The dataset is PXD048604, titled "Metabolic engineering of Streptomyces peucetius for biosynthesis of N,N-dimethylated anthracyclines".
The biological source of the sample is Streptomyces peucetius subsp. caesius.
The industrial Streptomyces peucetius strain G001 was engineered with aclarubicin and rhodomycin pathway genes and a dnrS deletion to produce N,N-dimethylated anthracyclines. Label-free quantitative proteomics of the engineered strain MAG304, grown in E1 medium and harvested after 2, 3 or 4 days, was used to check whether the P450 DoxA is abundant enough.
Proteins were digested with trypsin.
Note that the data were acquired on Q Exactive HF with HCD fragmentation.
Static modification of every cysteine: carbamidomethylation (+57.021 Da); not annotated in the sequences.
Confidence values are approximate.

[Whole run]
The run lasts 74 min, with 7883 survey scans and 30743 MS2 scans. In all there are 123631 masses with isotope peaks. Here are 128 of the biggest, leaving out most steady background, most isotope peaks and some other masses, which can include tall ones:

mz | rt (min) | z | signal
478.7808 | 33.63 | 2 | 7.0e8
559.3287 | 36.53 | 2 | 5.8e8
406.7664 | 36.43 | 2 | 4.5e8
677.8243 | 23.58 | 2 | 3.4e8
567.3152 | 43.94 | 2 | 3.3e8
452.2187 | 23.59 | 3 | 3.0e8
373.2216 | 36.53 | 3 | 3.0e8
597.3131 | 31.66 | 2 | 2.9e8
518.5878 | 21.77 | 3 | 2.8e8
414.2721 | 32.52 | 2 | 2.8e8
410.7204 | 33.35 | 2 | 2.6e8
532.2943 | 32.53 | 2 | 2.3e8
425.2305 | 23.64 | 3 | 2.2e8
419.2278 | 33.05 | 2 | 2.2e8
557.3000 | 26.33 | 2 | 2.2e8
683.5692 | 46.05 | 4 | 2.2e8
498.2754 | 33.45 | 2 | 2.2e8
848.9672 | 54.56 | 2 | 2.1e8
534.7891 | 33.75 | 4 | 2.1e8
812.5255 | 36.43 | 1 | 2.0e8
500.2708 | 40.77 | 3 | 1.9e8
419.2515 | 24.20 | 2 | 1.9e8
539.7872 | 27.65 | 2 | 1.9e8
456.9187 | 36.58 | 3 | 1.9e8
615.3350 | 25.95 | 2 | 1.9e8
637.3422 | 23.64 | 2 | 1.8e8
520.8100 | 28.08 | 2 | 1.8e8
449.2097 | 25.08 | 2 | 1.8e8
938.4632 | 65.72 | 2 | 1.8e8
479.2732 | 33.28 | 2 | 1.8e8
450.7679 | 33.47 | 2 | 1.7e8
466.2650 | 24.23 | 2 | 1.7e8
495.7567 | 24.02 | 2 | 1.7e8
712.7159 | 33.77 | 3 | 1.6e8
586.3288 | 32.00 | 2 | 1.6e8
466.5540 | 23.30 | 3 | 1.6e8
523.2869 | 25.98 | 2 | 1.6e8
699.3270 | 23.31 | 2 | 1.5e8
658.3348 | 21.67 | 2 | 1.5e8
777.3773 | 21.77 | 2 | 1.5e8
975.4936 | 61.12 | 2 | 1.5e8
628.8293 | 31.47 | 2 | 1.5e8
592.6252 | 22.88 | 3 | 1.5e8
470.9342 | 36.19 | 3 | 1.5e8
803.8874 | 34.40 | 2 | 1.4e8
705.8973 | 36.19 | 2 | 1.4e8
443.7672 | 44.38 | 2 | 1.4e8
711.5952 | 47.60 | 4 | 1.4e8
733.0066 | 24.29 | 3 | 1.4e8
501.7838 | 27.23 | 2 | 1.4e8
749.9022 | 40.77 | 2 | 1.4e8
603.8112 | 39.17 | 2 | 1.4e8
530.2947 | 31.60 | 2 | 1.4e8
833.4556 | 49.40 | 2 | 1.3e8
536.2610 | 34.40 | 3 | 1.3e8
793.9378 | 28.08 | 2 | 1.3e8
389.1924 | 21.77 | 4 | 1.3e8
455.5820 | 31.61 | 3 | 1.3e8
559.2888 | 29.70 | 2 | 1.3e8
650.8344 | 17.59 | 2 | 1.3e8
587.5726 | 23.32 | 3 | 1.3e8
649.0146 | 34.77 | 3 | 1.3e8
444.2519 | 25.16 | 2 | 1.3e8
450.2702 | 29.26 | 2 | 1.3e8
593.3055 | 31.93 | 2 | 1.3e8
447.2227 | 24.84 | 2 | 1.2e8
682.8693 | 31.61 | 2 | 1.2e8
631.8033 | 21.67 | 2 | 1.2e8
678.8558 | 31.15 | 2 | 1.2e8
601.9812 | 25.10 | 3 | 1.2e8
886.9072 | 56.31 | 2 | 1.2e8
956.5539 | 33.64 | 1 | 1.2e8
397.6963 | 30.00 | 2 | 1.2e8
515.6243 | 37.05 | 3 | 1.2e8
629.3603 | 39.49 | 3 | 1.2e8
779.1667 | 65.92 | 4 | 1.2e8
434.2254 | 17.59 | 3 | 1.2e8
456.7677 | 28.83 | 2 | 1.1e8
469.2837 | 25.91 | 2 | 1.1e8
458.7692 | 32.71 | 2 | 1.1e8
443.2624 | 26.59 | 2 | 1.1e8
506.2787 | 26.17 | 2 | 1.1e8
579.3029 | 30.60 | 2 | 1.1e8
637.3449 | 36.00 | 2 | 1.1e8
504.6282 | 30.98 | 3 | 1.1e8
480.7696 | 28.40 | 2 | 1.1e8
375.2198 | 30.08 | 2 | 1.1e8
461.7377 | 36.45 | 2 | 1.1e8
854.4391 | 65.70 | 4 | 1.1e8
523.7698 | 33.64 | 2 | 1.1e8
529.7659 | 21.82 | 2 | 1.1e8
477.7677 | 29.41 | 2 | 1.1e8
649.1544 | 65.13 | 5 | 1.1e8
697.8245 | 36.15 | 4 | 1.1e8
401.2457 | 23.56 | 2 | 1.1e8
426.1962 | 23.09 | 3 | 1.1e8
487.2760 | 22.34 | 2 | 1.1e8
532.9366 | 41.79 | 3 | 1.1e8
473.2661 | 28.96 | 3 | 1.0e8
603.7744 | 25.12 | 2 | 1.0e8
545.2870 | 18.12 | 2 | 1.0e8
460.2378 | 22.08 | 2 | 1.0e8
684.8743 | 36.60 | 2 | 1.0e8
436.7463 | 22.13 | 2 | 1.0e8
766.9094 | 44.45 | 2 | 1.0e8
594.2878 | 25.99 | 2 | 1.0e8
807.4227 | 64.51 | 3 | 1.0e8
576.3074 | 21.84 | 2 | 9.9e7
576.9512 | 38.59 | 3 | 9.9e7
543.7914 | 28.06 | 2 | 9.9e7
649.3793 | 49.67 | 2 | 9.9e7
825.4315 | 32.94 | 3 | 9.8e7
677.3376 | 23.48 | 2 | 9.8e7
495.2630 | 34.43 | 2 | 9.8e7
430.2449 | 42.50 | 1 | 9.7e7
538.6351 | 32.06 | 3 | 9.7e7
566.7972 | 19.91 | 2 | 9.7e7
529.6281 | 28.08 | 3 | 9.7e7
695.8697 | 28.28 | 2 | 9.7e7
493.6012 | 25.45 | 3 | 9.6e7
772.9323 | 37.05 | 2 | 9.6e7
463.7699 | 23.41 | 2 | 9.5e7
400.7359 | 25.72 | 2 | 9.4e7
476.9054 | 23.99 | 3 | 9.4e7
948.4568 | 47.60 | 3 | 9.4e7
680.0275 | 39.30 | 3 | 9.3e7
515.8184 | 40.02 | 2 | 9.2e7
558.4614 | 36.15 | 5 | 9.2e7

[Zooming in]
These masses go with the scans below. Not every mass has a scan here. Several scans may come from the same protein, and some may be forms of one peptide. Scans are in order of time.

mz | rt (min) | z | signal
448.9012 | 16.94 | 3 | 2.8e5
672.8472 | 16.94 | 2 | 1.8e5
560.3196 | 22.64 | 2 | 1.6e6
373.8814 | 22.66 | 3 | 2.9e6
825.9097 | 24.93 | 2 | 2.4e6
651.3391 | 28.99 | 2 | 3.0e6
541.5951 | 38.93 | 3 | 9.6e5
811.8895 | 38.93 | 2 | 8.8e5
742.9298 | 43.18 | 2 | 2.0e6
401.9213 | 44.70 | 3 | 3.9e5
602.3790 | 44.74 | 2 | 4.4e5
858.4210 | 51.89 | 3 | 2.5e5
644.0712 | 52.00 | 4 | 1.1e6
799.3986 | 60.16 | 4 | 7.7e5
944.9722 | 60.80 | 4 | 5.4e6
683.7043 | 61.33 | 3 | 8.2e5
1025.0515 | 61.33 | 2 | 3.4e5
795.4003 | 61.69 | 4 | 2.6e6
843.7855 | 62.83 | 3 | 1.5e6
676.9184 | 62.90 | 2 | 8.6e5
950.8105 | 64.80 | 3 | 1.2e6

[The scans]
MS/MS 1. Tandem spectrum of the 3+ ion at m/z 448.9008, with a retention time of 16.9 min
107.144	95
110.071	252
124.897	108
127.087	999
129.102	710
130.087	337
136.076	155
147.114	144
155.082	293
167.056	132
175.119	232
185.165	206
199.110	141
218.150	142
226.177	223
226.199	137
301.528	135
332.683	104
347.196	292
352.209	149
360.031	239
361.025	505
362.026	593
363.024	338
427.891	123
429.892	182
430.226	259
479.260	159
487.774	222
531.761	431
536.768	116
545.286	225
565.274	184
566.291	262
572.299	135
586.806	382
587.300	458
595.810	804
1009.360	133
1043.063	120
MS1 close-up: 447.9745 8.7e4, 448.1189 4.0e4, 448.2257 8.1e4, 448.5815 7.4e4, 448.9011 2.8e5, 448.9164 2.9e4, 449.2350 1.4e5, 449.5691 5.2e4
Assignment: GPTDRDVDRVSK
Posterior probability: 90%
Next best: none in contention
Source protein: Biotin synthase (bioB, A0ABY6I1J7)
Matched peaks:
y1 147.114
y6²⁺ 352.209
y8²⁺ 487.774
y9²⁺ 545.286
y10²⁺ 595.810
y11³⁺ 429.892
b2 155.082
y1-H2O 129.102
y1-NH3 130.087
y8-NH3²⁺ 479.260
y9-NH3²⁺ 536.768
y10-H2O²⁺ 586.806
y10-NH3²⁺ 587.300
a2 127.087
y11³⁺+i 430.226

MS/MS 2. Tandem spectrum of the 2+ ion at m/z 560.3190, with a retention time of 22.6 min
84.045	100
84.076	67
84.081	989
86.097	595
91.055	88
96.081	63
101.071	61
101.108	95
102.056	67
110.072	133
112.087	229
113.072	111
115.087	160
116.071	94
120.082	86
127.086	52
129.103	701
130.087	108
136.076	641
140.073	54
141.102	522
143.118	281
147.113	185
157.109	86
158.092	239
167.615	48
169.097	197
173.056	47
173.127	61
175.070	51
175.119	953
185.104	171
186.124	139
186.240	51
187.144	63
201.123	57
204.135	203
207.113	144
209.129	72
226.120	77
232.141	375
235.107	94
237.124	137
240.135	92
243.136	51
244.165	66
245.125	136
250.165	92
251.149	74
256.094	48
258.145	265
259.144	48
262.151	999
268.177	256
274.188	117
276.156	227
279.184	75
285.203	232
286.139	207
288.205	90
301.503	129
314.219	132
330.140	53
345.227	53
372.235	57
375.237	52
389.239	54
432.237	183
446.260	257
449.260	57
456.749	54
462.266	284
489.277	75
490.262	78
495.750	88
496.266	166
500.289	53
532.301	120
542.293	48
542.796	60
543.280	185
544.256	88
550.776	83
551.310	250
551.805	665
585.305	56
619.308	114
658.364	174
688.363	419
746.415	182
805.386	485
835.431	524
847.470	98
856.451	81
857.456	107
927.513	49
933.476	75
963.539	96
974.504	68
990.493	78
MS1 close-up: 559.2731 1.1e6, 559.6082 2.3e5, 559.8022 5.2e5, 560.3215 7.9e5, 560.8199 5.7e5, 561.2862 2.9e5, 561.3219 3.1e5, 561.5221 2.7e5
Assignment: KRFPEISSR
Posterior probability: 99%
Next best: none in contention
Matched peaks:
y1 175.119
y2 262.151
y4 462.266
y6 688.363
y7 835.431
y8²⁺ 496.266
b2 285.203
b5 658.364
y1-H2O 157.109
y1-NH3 158.092
y2-NH3 245.125
y8-NH3 974.504
b2-NH3 268.177
b8-H2O 927.513
a1 101.108
prec-H2O²⁺ 551.310
prec-NH3²⁺ 551.805
imm(E-H2O) 84.045
imm(K-NH3) 84.081
imm(L/I) 86.097
imm(E) 102.056
imm(R-NH3) 112.087
imm(F) 120.082

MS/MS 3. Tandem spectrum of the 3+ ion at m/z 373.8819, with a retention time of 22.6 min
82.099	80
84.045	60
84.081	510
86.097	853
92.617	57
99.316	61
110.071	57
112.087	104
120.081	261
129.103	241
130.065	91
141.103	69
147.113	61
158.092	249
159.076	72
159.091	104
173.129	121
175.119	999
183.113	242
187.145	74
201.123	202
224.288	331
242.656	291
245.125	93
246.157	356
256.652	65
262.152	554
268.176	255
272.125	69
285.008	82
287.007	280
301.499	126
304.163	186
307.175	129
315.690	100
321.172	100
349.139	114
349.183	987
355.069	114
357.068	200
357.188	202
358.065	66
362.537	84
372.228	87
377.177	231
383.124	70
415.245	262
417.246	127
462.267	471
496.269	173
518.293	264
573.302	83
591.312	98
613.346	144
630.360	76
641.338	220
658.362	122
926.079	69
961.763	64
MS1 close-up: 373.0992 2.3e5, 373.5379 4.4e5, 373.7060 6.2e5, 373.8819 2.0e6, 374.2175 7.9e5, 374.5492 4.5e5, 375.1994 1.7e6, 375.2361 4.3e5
Same neutral mass as scan 2, at another charge and at about the same time. The peaks in common include that scan's b5, y1, y2, y4 and y8²⁺.
Assignment: KRFPEISSR
Posterior probability: 99%
Next best: none in contention
Matched peaks:
y1 175.119
y2 262.152
y3 349.183
y4 462.267
y5 591.312
y8²⁺ 496.269
b5 658.362
y1-NH3 158.092
y2-NH3 245.125
y5-H2O 573.302
b2-NH3 268.176
b3-NH3 415.245
b4-NH3²⁺ 256.652
b5-NH3 641.338
b5-NH3²⁺ 321.172
int. IS-CO 173.129
int. IS-H2O 183.113
int. IS 201.123
imm(E-H2O) 84.045
imm(K-NH3) 84.081
imm(L/I) 86.097
imm(R-NH3) 112.087
imm(F) 120.081

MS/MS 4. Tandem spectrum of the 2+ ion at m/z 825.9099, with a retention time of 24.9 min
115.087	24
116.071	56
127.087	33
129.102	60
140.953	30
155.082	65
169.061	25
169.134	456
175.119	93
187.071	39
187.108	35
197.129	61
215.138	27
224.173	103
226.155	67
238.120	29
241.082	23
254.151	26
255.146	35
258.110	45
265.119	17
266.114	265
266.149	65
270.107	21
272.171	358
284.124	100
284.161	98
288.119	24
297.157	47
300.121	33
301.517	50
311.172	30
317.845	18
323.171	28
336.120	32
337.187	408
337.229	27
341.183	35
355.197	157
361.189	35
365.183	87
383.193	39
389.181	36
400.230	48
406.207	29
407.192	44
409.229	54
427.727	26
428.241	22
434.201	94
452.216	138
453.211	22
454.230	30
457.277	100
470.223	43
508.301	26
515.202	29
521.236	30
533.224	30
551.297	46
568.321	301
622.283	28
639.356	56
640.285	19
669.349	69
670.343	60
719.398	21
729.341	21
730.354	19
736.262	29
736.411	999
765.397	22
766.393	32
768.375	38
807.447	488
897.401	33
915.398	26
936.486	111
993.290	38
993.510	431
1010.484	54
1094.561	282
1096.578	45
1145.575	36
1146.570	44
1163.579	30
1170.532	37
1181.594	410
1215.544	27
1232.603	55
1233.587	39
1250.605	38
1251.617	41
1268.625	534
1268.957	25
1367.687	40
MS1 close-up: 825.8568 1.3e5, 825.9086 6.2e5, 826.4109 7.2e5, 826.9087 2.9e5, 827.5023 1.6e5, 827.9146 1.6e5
Assignment: EGPVSSTGEAPAPAQPR
Posterior probability: 99%
Next best: none in contention
Matched peaks:
y1 175.119
y2 272.171
y3 400.230
y5 568.321
y6 639.356
y7 736.411
y8 807.447
y9 936.486
y10 993.510
y11 1094.561
y12 1181.594
y13 1268.625
y14 1367.687
b2 187.071
b3 284.124
b4 383.193
b5 470.223
b10 915.398
y2-NH3 255.146
y5-NH3 551.297
y12-H2O 1163.579
y13-H2O 1250.605
b2-H2O 169.061
b3-H2O 266.114
b4-H2O 365.183
b5-H2O 452.216
b7-H2O 640.285
b10-H2O 897.401
b14-H2O 1233.587
a4 355.197
int. GP-CO 127.087
int. GP 155.082
int. PV-CO 169.134
int. VS 187.108
int. PV 197.129
int. GPV 254.151
int. GEA 258.110
int. PAP 266.149
int. TGE-H2O 270.107
int. PVS 284.161
int. TGE 288.119
int. PAQ 297.157
int. APAP 337.187
int. GPVS 341.183
y13-H2O+i 1251.617

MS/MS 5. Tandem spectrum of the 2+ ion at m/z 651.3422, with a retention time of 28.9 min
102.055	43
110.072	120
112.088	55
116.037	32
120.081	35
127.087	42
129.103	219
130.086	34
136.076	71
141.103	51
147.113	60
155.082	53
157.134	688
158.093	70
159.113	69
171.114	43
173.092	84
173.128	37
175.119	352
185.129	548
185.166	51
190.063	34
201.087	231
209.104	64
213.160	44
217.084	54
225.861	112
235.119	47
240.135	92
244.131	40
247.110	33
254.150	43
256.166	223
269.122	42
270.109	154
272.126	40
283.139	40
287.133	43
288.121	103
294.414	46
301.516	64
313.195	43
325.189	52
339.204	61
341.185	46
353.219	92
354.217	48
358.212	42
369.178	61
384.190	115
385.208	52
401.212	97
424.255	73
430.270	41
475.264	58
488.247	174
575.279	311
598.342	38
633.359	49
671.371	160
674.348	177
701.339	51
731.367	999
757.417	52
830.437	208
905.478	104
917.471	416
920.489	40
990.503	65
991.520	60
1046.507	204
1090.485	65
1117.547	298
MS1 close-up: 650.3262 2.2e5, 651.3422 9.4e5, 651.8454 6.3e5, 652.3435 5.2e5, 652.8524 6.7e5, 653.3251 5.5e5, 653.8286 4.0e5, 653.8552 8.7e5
Assignment: AIAESVGVSSPER
Posterior probability: 99%
Next best: none in contention
Matched peaks:
y1 175.119
y3 401.212
y4 488.247
y5 575.279
y6 674.348
y7 731.367
y8 830.437
y9 917.471
y10 1046.507
y11 1117.547
b2 185.129
b3 256.166
b4 385.208
y1-NH3 158.093
y2-NH3 287.133
y3-NH3 384.190
a2 157.134
int. AE-CO 173.092
int. AE 201.087
int. ES 217.084
int. SVG 244.131
int. AES-H2O 270.109
int. SSP 272.126
int. AES 288.121
imm(E) 102.055
imm(R-NH3) 112.088

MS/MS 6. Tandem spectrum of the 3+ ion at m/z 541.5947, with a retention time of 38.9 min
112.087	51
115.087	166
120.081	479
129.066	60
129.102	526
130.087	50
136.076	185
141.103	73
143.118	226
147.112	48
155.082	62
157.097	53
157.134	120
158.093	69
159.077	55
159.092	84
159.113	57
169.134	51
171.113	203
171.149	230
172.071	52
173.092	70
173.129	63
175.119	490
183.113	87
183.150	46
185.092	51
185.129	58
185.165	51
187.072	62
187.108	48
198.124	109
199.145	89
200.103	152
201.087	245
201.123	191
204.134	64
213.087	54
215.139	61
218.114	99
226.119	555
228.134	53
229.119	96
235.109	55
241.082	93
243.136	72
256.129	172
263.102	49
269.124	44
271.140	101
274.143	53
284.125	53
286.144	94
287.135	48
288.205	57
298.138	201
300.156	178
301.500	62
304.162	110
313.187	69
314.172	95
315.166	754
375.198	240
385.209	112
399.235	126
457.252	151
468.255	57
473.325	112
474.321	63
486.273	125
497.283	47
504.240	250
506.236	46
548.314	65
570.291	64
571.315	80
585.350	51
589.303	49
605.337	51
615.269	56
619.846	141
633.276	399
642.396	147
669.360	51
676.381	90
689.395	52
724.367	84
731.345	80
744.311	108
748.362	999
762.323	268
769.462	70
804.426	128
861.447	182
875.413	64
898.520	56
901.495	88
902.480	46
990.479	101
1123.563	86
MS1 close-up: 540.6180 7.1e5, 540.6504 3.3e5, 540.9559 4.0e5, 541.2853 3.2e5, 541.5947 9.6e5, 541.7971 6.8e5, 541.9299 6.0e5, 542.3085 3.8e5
Assignment: RLESFDLEEEAER
Posterior probability: 99%
Next best: none in contention
Matched peaks:
y1 175.119
y2 304.162
y3 375.198
y4 504.240
y5 633.276
y6 762.323
y7 875.413
b3 399.235
b4 486.273
b6 748.362
b7 861.447
b8 990.479
y1-NH3 158.093
y2-NH3 287.135
y5-H2O 615.269
y6-H2O 744.311
b4-H2O 468.255
b6-NH3 731.345
imm(R-NH3) 112.087
imm(F) 120.081

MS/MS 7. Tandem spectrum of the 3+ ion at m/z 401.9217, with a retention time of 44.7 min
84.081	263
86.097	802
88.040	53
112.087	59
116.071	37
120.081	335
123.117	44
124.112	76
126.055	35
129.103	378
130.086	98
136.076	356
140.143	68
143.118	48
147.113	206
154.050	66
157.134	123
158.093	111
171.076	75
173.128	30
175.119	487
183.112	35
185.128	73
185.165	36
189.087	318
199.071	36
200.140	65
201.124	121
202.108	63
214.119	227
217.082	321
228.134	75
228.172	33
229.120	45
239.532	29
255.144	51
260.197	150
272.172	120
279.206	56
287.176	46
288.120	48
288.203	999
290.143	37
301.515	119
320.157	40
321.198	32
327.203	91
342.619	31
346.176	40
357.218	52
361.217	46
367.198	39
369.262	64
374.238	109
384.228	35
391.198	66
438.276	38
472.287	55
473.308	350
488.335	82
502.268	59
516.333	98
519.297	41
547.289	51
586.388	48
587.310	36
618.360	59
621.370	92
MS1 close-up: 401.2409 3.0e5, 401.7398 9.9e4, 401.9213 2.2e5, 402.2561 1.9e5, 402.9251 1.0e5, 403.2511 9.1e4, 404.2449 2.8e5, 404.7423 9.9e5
Assignment: VKLNYLVNLK
Posterior probability: 95%
Next best: none in contention
Source protein: Biotin synthase (bioB, A0ABY6I1J7)
Matched peaks:
y1 147.113
y2 260.197
y3 374.238
y4 473.308
y5 586.388
b2 228.172
b5 618.360
y1-H2O 129.103
y1-NH3 130.086
y3-NH3 357.218
b4-NH3 438.276
int. LVN 327.203
int. LNY 391.198
imm(K-NH3) 84.081
imm(L/I) 86.097
imm(Y) 136.076

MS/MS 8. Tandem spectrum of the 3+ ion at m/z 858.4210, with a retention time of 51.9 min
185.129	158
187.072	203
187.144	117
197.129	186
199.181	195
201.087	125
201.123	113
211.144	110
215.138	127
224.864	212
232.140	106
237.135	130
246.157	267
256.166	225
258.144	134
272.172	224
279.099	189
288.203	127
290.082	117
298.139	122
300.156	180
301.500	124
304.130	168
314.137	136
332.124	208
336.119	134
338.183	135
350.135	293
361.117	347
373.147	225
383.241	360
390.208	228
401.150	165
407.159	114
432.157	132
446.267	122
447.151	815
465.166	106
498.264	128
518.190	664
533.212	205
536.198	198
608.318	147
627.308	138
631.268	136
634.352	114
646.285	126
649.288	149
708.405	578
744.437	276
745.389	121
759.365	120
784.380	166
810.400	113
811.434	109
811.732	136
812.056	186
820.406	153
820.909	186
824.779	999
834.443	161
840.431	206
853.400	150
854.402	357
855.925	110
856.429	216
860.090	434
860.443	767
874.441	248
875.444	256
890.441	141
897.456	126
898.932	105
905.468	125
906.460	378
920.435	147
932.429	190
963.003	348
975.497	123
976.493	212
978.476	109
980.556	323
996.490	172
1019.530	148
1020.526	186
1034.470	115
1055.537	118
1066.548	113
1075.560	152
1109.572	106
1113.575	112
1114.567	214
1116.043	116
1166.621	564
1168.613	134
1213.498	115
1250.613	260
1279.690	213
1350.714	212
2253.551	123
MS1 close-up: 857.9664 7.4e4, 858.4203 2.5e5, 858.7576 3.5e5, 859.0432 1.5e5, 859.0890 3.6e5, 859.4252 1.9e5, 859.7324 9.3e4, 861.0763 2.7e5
Assignment: EGYDAIITACEALGEGSKPLDHVK
Posterior probability: 90%
Next best: none in contention
Matched peaks:
y3 383.241
y4 498.264
y6 708.405
y9 980.556
y11 1166.621
y12 1279.690
y13 1350.714
y15²⁺ 820.406
y16²⁺ 855.925
y17²⁺ 906.460
y18²⁺ 963.003
y19²⁺ 1019.530
b2 187.072
b3 350.135
b4 465.166
b5 536.198
b6 649.288
y17-H2O²⁺ 897.456
b3-H2O 332.124
b4-H2O 447.151
b5-H2O 518.190
b6-H2O 631.268
int. DAI 300.156
int. GYD 336.119
int. ACE 361.117
int. GYDA 407.159
int. ACEA 432.157
y15²⁺+i 820.909
y16²⁺+i 856.429

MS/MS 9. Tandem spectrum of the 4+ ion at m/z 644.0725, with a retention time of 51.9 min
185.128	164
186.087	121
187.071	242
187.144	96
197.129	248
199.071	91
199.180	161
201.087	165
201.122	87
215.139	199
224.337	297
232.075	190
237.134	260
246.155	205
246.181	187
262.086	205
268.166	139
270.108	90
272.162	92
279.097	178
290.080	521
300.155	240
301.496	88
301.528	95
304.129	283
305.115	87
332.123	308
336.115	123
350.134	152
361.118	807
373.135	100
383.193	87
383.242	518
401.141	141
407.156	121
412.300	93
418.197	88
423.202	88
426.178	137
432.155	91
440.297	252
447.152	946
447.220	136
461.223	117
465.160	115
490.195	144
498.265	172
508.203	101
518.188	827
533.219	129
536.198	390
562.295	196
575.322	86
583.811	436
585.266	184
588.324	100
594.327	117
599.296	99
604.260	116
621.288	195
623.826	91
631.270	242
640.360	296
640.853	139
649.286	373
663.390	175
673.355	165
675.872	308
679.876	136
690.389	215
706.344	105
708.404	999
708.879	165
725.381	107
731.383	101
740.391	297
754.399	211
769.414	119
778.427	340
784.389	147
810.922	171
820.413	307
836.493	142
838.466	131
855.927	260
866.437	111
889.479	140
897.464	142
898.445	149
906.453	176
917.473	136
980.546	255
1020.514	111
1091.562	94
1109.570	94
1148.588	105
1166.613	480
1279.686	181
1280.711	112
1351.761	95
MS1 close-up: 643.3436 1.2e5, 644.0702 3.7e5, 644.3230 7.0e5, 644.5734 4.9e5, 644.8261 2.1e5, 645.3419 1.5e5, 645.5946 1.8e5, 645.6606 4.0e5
Same neutral mass as scan 8, at another charge and at about the same time. The peaks in common include that scan's y4, y6, y9, y11, y12, y15²⁺, y16²⁺ and y17²⁺.
Assignment: EGYDAIITACEALGEGSKPLDHVK
Posterior probability: 99%
Next best: none in contention
Matched peaks:
y2 246.181
y3 383.242
y4 498.265
y6 708.404
y7 836.493
y9 980.546
y11 1166.613
y11²⁺ 583.811
y12 1279.686
y12²⁺ 640.360
y13²⁺ 675.872
y14²⁺ 740.391
y15²⁺ 820.413
y16²⁺ 855.927
y17²⁺ 906.453
b2 187.071
b3 350.134
b4 465.160
b5 536.198
b6 649.286
y5-NH3 594.327
y6-H2O 690.389
y14-H2O²⁺ 731.383
b3-H2O 332.123
b4-H2O 447.152
b5-H2O 518.188
b6-H2O 631.270
a5 508.203
a6 621.288
int. AI 185.128
int. IT-CO 187.144
int. IT-H2O 197.129
int. EA 201.087
int. IT 215.139
int. AC 232.075
int. HV 237.134
int. CE-CO 262.086
int. YD 279.097
int. CE 290.080
int. DAI 300.155
int. ACE 361.118
int. GYDA 407.156
int. ACEA 432.155
int. PLDHV 562.295

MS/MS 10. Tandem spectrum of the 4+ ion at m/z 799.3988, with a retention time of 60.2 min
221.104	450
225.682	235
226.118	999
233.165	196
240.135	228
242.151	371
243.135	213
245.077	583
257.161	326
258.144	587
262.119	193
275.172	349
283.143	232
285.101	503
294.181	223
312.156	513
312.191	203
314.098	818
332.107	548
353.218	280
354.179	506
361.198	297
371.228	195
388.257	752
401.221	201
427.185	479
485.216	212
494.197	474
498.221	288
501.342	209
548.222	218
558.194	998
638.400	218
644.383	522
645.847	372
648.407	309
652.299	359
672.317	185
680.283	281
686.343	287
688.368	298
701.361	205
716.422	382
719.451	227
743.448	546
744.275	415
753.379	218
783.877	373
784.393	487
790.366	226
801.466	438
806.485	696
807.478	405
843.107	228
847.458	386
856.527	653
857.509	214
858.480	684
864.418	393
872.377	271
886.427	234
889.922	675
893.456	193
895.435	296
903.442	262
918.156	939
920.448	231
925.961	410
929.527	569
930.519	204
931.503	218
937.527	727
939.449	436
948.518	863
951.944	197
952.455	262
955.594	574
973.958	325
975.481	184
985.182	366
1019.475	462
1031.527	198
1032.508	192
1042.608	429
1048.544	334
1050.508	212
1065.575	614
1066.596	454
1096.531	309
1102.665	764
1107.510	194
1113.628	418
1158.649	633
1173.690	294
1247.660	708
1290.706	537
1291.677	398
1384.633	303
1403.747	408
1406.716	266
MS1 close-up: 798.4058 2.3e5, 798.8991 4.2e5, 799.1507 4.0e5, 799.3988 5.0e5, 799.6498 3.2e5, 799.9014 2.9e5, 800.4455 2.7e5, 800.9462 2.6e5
Assignment: HM(+15.99)GTDWKINLDGKDFNPQQM(+15.99)SAFILQK
Posterior probability: 85%
Next best: none in contention
Matched peaks:
y2 275.172
y3 388.257
y4 501.342
y5 648.407
y6 719.451
y7 806.485
y13²⁺ 784.393
y18²⁺ 1048.544
b2 285.101
b5 558.194
b6 744.275
b7 872.377
b12 1384.633
y2-H2O 257.161
y2-NH3 258.144
y3-NH3 371.228
y16-NH3²⁺ 925.961
y19-H2O²⁺ 1096.531
b2-CH4SO 221.104
b5-CH4SO 494.197
b6-CH4SO 680.283

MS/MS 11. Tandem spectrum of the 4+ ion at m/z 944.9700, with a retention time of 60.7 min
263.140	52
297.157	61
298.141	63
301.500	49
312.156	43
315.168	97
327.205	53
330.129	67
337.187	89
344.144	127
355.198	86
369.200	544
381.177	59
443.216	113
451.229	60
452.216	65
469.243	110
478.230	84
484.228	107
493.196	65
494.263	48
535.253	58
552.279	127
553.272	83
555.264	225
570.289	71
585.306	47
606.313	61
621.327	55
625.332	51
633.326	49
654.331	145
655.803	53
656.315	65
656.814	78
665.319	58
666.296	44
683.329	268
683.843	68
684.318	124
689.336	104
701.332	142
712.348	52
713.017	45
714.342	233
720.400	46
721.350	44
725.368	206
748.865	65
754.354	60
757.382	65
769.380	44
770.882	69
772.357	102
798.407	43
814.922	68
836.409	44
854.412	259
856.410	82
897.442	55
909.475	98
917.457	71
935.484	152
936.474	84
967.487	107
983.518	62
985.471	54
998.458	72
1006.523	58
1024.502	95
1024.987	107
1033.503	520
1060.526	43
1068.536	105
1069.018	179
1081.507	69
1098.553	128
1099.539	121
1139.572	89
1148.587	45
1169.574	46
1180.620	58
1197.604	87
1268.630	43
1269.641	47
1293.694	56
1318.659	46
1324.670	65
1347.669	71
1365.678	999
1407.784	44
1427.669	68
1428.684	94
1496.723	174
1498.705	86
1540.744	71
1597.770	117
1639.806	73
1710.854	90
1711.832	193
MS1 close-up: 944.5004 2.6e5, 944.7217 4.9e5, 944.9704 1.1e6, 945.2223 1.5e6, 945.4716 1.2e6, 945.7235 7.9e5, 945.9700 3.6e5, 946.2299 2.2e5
Assignment: no reliable match

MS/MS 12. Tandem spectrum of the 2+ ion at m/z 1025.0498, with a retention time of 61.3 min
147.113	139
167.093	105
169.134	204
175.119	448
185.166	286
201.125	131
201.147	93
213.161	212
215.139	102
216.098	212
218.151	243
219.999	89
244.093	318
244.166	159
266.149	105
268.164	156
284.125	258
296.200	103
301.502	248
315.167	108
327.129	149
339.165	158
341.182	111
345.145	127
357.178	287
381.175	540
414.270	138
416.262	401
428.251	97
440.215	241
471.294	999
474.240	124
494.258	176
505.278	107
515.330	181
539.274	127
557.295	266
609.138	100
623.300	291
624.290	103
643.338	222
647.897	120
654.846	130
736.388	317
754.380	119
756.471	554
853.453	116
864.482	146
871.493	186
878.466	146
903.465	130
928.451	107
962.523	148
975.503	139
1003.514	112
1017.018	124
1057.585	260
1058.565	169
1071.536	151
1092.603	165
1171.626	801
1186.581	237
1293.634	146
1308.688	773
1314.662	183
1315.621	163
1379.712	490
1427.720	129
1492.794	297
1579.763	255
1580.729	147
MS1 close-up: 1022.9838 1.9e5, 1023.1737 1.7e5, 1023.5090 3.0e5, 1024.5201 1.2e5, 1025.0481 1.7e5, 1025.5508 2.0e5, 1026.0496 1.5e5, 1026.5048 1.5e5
Assignment: VIDQTLAHNWDQLVGLAR
Posterior probability: 99%
Next best: none in contention
Matched peaks:
y1 175.119
y4 416.262
y5 515.330
y7 756.471
y8 871.493
y9 1057.585
y10 1171.626
y11 1308.688
y11²⁺ 654.846
y12 1379.712
y13 1492.794
y17²⁺ 975.503
b2 213.161
b5 557.295
b8 878.466
b11 1293.634
b5-H2O 539.274
a2 185.166
int. IDQ 357.178

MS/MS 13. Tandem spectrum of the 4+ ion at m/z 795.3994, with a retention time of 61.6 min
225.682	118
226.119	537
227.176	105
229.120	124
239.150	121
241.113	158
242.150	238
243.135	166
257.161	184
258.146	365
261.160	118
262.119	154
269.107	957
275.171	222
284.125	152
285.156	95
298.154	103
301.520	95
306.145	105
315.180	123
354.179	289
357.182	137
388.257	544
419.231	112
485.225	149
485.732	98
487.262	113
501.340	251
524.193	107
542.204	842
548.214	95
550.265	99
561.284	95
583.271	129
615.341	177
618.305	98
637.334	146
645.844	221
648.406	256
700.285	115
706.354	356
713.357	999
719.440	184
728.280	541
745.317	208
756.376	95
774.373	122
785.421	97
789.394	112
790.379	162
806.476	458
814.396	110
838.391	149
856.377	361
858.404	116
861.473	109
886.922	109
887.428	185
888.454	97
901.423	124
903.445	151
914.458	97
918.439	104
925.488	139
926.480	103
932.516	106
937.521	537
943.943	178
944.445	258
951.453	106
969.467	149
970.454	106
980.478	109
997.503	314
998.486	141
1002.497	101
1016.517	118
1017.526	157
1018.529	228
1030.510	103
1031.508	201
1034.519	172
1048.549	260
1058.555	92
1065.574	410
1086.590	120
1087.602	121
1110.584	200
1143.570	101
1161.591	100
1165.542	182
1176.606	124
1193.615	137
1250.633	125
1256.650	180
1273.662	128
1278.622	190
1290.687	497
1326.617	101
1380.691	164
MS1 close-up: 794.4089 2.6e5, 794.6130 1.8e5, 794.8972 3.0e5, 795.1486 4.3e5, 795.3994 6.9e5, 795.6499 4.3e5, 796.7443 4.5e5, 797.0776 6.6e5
Compared with scan 10, the neutral mass is about 16.00 Da lighter. Shared peaks include scan 10's y2, y3, y4, y5, y6 and y7. Moved by the same mass: that scan's b2 to 269.107, b5 to 542.204, b6 to 728.280, b7 to 856.377.
Assignment: HMGTDWKINLDGKDFNP(+15.99)QQMSAFILQK
Posterior probability: 55%
Next best: HMGTDW(+15.99)KINLDGKDFNPQQMSAFILQK (30%)
The site of the modification is ambiguous.
Matched peaks, taking the likeliest candidate:
y2 275.171
y3 388.257
y4 501.340
y5 648.406
y6 719.440
y7 806.476
y8 937.521
y9 1065.574
y10 1193.615
b2 269.107
b5 542.204
b6 728.280
b7 856.377
b8 969.467
b8²⁺ 485.225
y2-H2O 257.161
y2-NH3 258.146
y9-NH3 1048.549
y10-NH3 1176.606
b5-H2O 524.193
b8-H2O 951.453
a2 241.113
a6 700.285
int. SAF 306.145
int. SAFI 419.231

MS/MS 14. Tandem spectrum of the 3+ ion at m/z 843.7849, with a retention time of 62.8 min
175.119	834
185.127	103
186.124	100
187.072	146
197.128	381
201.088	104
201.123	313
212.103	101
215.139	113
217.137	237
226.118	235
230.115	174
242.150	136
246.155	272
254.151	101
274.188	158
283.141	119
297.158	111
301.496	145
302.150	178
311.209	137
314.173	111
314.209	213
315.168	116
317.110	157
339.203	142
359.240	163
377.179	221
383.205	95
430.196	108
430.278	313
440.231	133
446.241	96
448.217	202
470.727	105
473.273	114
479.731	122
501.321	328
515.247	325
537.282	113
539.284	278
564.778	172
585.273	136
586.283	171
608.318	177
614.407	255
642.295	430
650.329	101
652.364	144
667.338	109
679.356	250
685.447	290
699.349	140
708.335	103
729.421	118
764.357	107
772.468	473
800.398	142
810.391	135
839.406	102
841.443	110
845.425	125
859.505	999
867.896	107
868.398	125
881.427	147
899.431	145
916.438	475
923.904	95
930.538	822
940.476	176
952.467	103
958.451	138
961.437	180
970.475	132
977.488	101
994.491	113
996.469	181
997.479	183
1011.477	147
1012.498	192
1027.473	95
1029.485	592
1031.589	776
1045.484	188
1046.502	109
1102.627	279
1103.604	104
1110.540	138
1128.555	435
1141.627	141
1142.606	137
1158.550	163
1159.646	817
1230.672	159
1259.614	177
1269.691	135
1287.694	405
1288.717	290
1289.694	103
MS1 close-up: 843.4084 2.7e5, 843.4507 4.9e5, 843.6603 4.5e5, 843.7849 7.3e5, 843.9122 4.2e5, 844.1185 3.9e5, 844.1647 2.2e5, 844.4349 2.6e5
Assignment: EGGVDKVDSAAVLGAGATASSALAALAR isolated at M+1
Posterior probability: 99%
Next best: none in contention
Matched peaks:
y1 175.119
y2 246.155
y3 359.240
y4 430.278
y5 501.321
y6 614.407
y8 772.468
y9 859.505
y10 930.538
y11 1031.589
y12 1102.627
y13 1159.646
y14 1230.672
y15 1287.694
b2 187.072
b6 586.283
b10 958.451
b10²⁺ 479.731
b11 1029.485
b11²⁺ 515.247
b12 1128.555
b12²⁺ 564.778
y13-H2O 1141.627
y13-NH3 1142.606
y15-H2O 1269.691
b7-H2O 667.338
b10-H2O²⁺ 470.727
b11-H2O 1011.477
b12-H2O 1110.540
int. AL 185.127
int. SAA-H2O 212.103
int. SAA 230.115
int. AAV 242.150

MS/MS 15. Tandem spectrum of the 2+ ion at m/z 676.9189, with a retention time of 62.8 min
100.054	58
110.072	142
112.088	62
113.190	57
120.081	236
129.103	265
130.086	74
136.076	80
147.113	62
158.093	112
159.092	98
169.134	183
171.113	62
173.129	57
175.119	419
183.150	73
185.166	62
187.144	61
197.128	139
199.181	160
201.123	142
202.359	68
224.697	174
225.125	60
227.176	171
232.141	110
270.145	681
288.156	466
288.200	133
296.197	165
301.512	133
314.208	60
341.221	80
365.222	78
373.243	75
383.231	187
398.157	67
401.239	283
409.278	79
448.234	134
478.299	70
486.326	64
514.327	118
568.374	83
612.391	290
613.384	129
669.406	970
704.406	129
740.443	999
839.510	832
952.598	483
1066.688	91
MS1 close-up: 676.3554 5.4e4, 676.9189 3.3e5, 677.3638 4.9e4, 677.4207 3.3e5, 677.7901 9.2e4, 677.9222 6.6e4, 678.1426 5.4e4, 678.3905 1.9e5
Assignment: SSLLLVAGPLGIGR
Posterior probability: 98%
Next best: none in contention
Matched peaks:
y1 175.119
y2 232.141
y6 612.391
y7 669.406
y8 740.443
y9 839.510
y10 952.598
b3 288.156
b4 401.239
b5 514.327
y1-NH3 158.093
b3-H2O 270.145
b4-H2O 383.231
a4 373.243
a5 486.326
int. VA 171.113
int. SL-CO 173.129
int. LL-CO 199.181
int. SL 201.123
int. LL 227.176
int. SLL-H2O 296.197
int. SLL 314.208
int. LVAG 341.221
imm(R-NH3) 112.088

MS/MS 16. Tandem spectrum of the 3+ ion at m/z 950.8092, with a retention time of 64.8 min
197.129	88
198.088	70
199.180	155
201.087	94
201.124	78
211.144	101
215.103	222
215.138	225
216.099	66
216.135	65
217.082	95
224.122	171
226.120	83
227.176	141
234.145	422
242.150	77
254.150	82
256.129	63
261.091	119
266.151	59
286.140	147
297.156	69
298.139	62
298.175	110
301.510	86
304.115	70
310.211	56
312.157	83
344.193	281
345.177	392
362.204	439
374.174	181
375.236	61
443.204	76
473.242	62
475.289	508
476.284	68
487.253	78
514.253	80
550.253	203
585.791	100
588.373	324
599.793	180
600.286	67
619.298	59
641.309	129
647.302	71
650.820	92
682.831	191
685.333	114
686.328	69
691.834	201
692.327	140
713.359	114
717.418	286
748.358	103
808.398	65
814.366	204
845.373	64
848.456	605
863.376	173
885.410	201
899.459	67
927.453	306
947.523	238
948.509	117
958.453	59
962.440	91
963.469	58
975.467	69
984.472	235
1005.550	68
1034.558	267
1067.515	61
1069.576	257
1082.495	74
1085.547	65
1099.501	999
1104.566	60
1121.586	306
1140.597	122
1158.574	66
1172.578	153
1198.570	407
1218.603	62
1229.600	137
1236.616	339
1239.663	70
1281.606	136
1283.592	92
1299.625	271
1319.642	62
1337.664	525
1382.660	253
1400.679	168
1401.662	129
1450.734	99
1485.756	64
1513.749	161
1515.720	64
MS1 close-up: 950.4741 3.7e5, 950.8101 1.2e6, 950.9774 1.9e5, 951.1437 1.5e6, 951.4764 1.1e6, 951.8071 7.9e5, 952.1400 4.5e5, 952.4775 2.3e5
Assignment: DVAENRELGDVTTLTDSSVMELIQSK
Posterior probability: 99%
Next best: none in contention
Matched peaks:
y2 234.145
y3 362.204
y4 475.289
y5 588.373
y6 717.418
y7 848.456
y8 947.523
y9 1034.558
y10 1121.586
y11 1236.616
y12 1337.664
y13 1450.734
b2 215.103
b3 286.140
b6 685.333
b7 814.366
b8 927.453
b9 984.472
b10 1099.501
b10²⁺ 550.253
b11 1198.570
b11²⁺ 599.793
b12 1299.625
b13 1400.679
b14 1513.749
b20²⁺ 1067.515
y2-H2O 216.135
y3-H2O 344.193
y3-NH3 345.177
y10-NH3 1104.566
y12-H2O 1319.642
b12-H2O 1281.606
b12-H2O²⁺ 641.309
b13-H2O 1382.660
b13-H2O²⁺ 691.834
b13-NH3²⁺ 692.327
a8 899.459
a14 1485.756
int. TL-H2O 197.129
int. QS-H2O 198.088
int. LI-CO 199.180
int. AE 201.087
int. VT 201.124
int. TL 215.138
int. QS 216.099
int. TD 217.082
int. LI 227.176
int. IQ 242.150
int. ME 261.091
int. TDS 304.115
int. MEL 374.174
int. VMEL 473.242

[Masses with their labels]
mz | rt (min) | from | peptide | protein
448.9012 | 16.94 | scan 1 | GPTDRDVDRVSK | bioB
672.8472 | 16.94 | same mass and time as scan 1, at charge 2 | GPTDRDVDRVSK | bioB
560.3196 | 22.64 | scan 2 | KRFPEISSR | -
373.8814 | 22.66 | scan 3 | KRFPEISSR | -
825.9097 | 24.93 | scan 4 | EGPVSSTGEAPAPAQPR | -
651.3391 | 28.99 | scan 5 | AIAESVGVSSPER | -
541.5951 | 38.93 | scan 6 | RLESFDLEEEAER | -
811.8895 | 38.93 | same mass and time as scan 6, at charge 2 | RLESFDLEEEAER | -
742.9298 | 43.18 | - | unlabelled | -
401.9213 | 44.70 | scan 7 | VKLNYLVNLK | bioB
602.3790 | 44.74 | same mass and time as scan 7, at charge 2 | VKLNYLVNLK | bioB
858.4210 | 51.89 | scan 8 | EGYDAIITACEALGEGSKPLDHVK | -
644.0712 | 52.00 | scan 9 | EGYDAIITACEALGEGSKPLDHVK | -
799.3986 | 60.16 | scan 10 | HM(+15.99)GTDWKINLDGKDFNPQQM(+15.99)SAFILQK | -
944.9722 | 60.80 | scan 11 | unlabelled | -
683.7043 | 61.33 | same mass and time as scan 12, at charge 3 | VIDQTLAHNWDQLVGLAR | -
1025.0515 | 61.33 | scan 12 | VIDQTLAHNWDQLVGLAR | -
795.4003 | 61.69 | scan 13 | HMGTDWKINLDGKDFNP(+15.99)QQMSAFILQK (site uncertain) | -
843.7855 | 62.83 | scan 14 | EGGVDKVDSAAVLGAGATASSALAALAR isolated at M+1 | -
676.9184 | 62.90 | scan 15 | SSLLLVAGPLGIGR | -
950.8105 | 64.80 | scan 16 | DVAENRELGDVTTLTDSSVMELIQSK | -

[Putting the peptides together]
- Scans 1 and 7: 2 peptides of Biotin synthase (bioB, A0ABY6I1J7). These scans cover residues 52-61 and 116-127 of its 397 residues.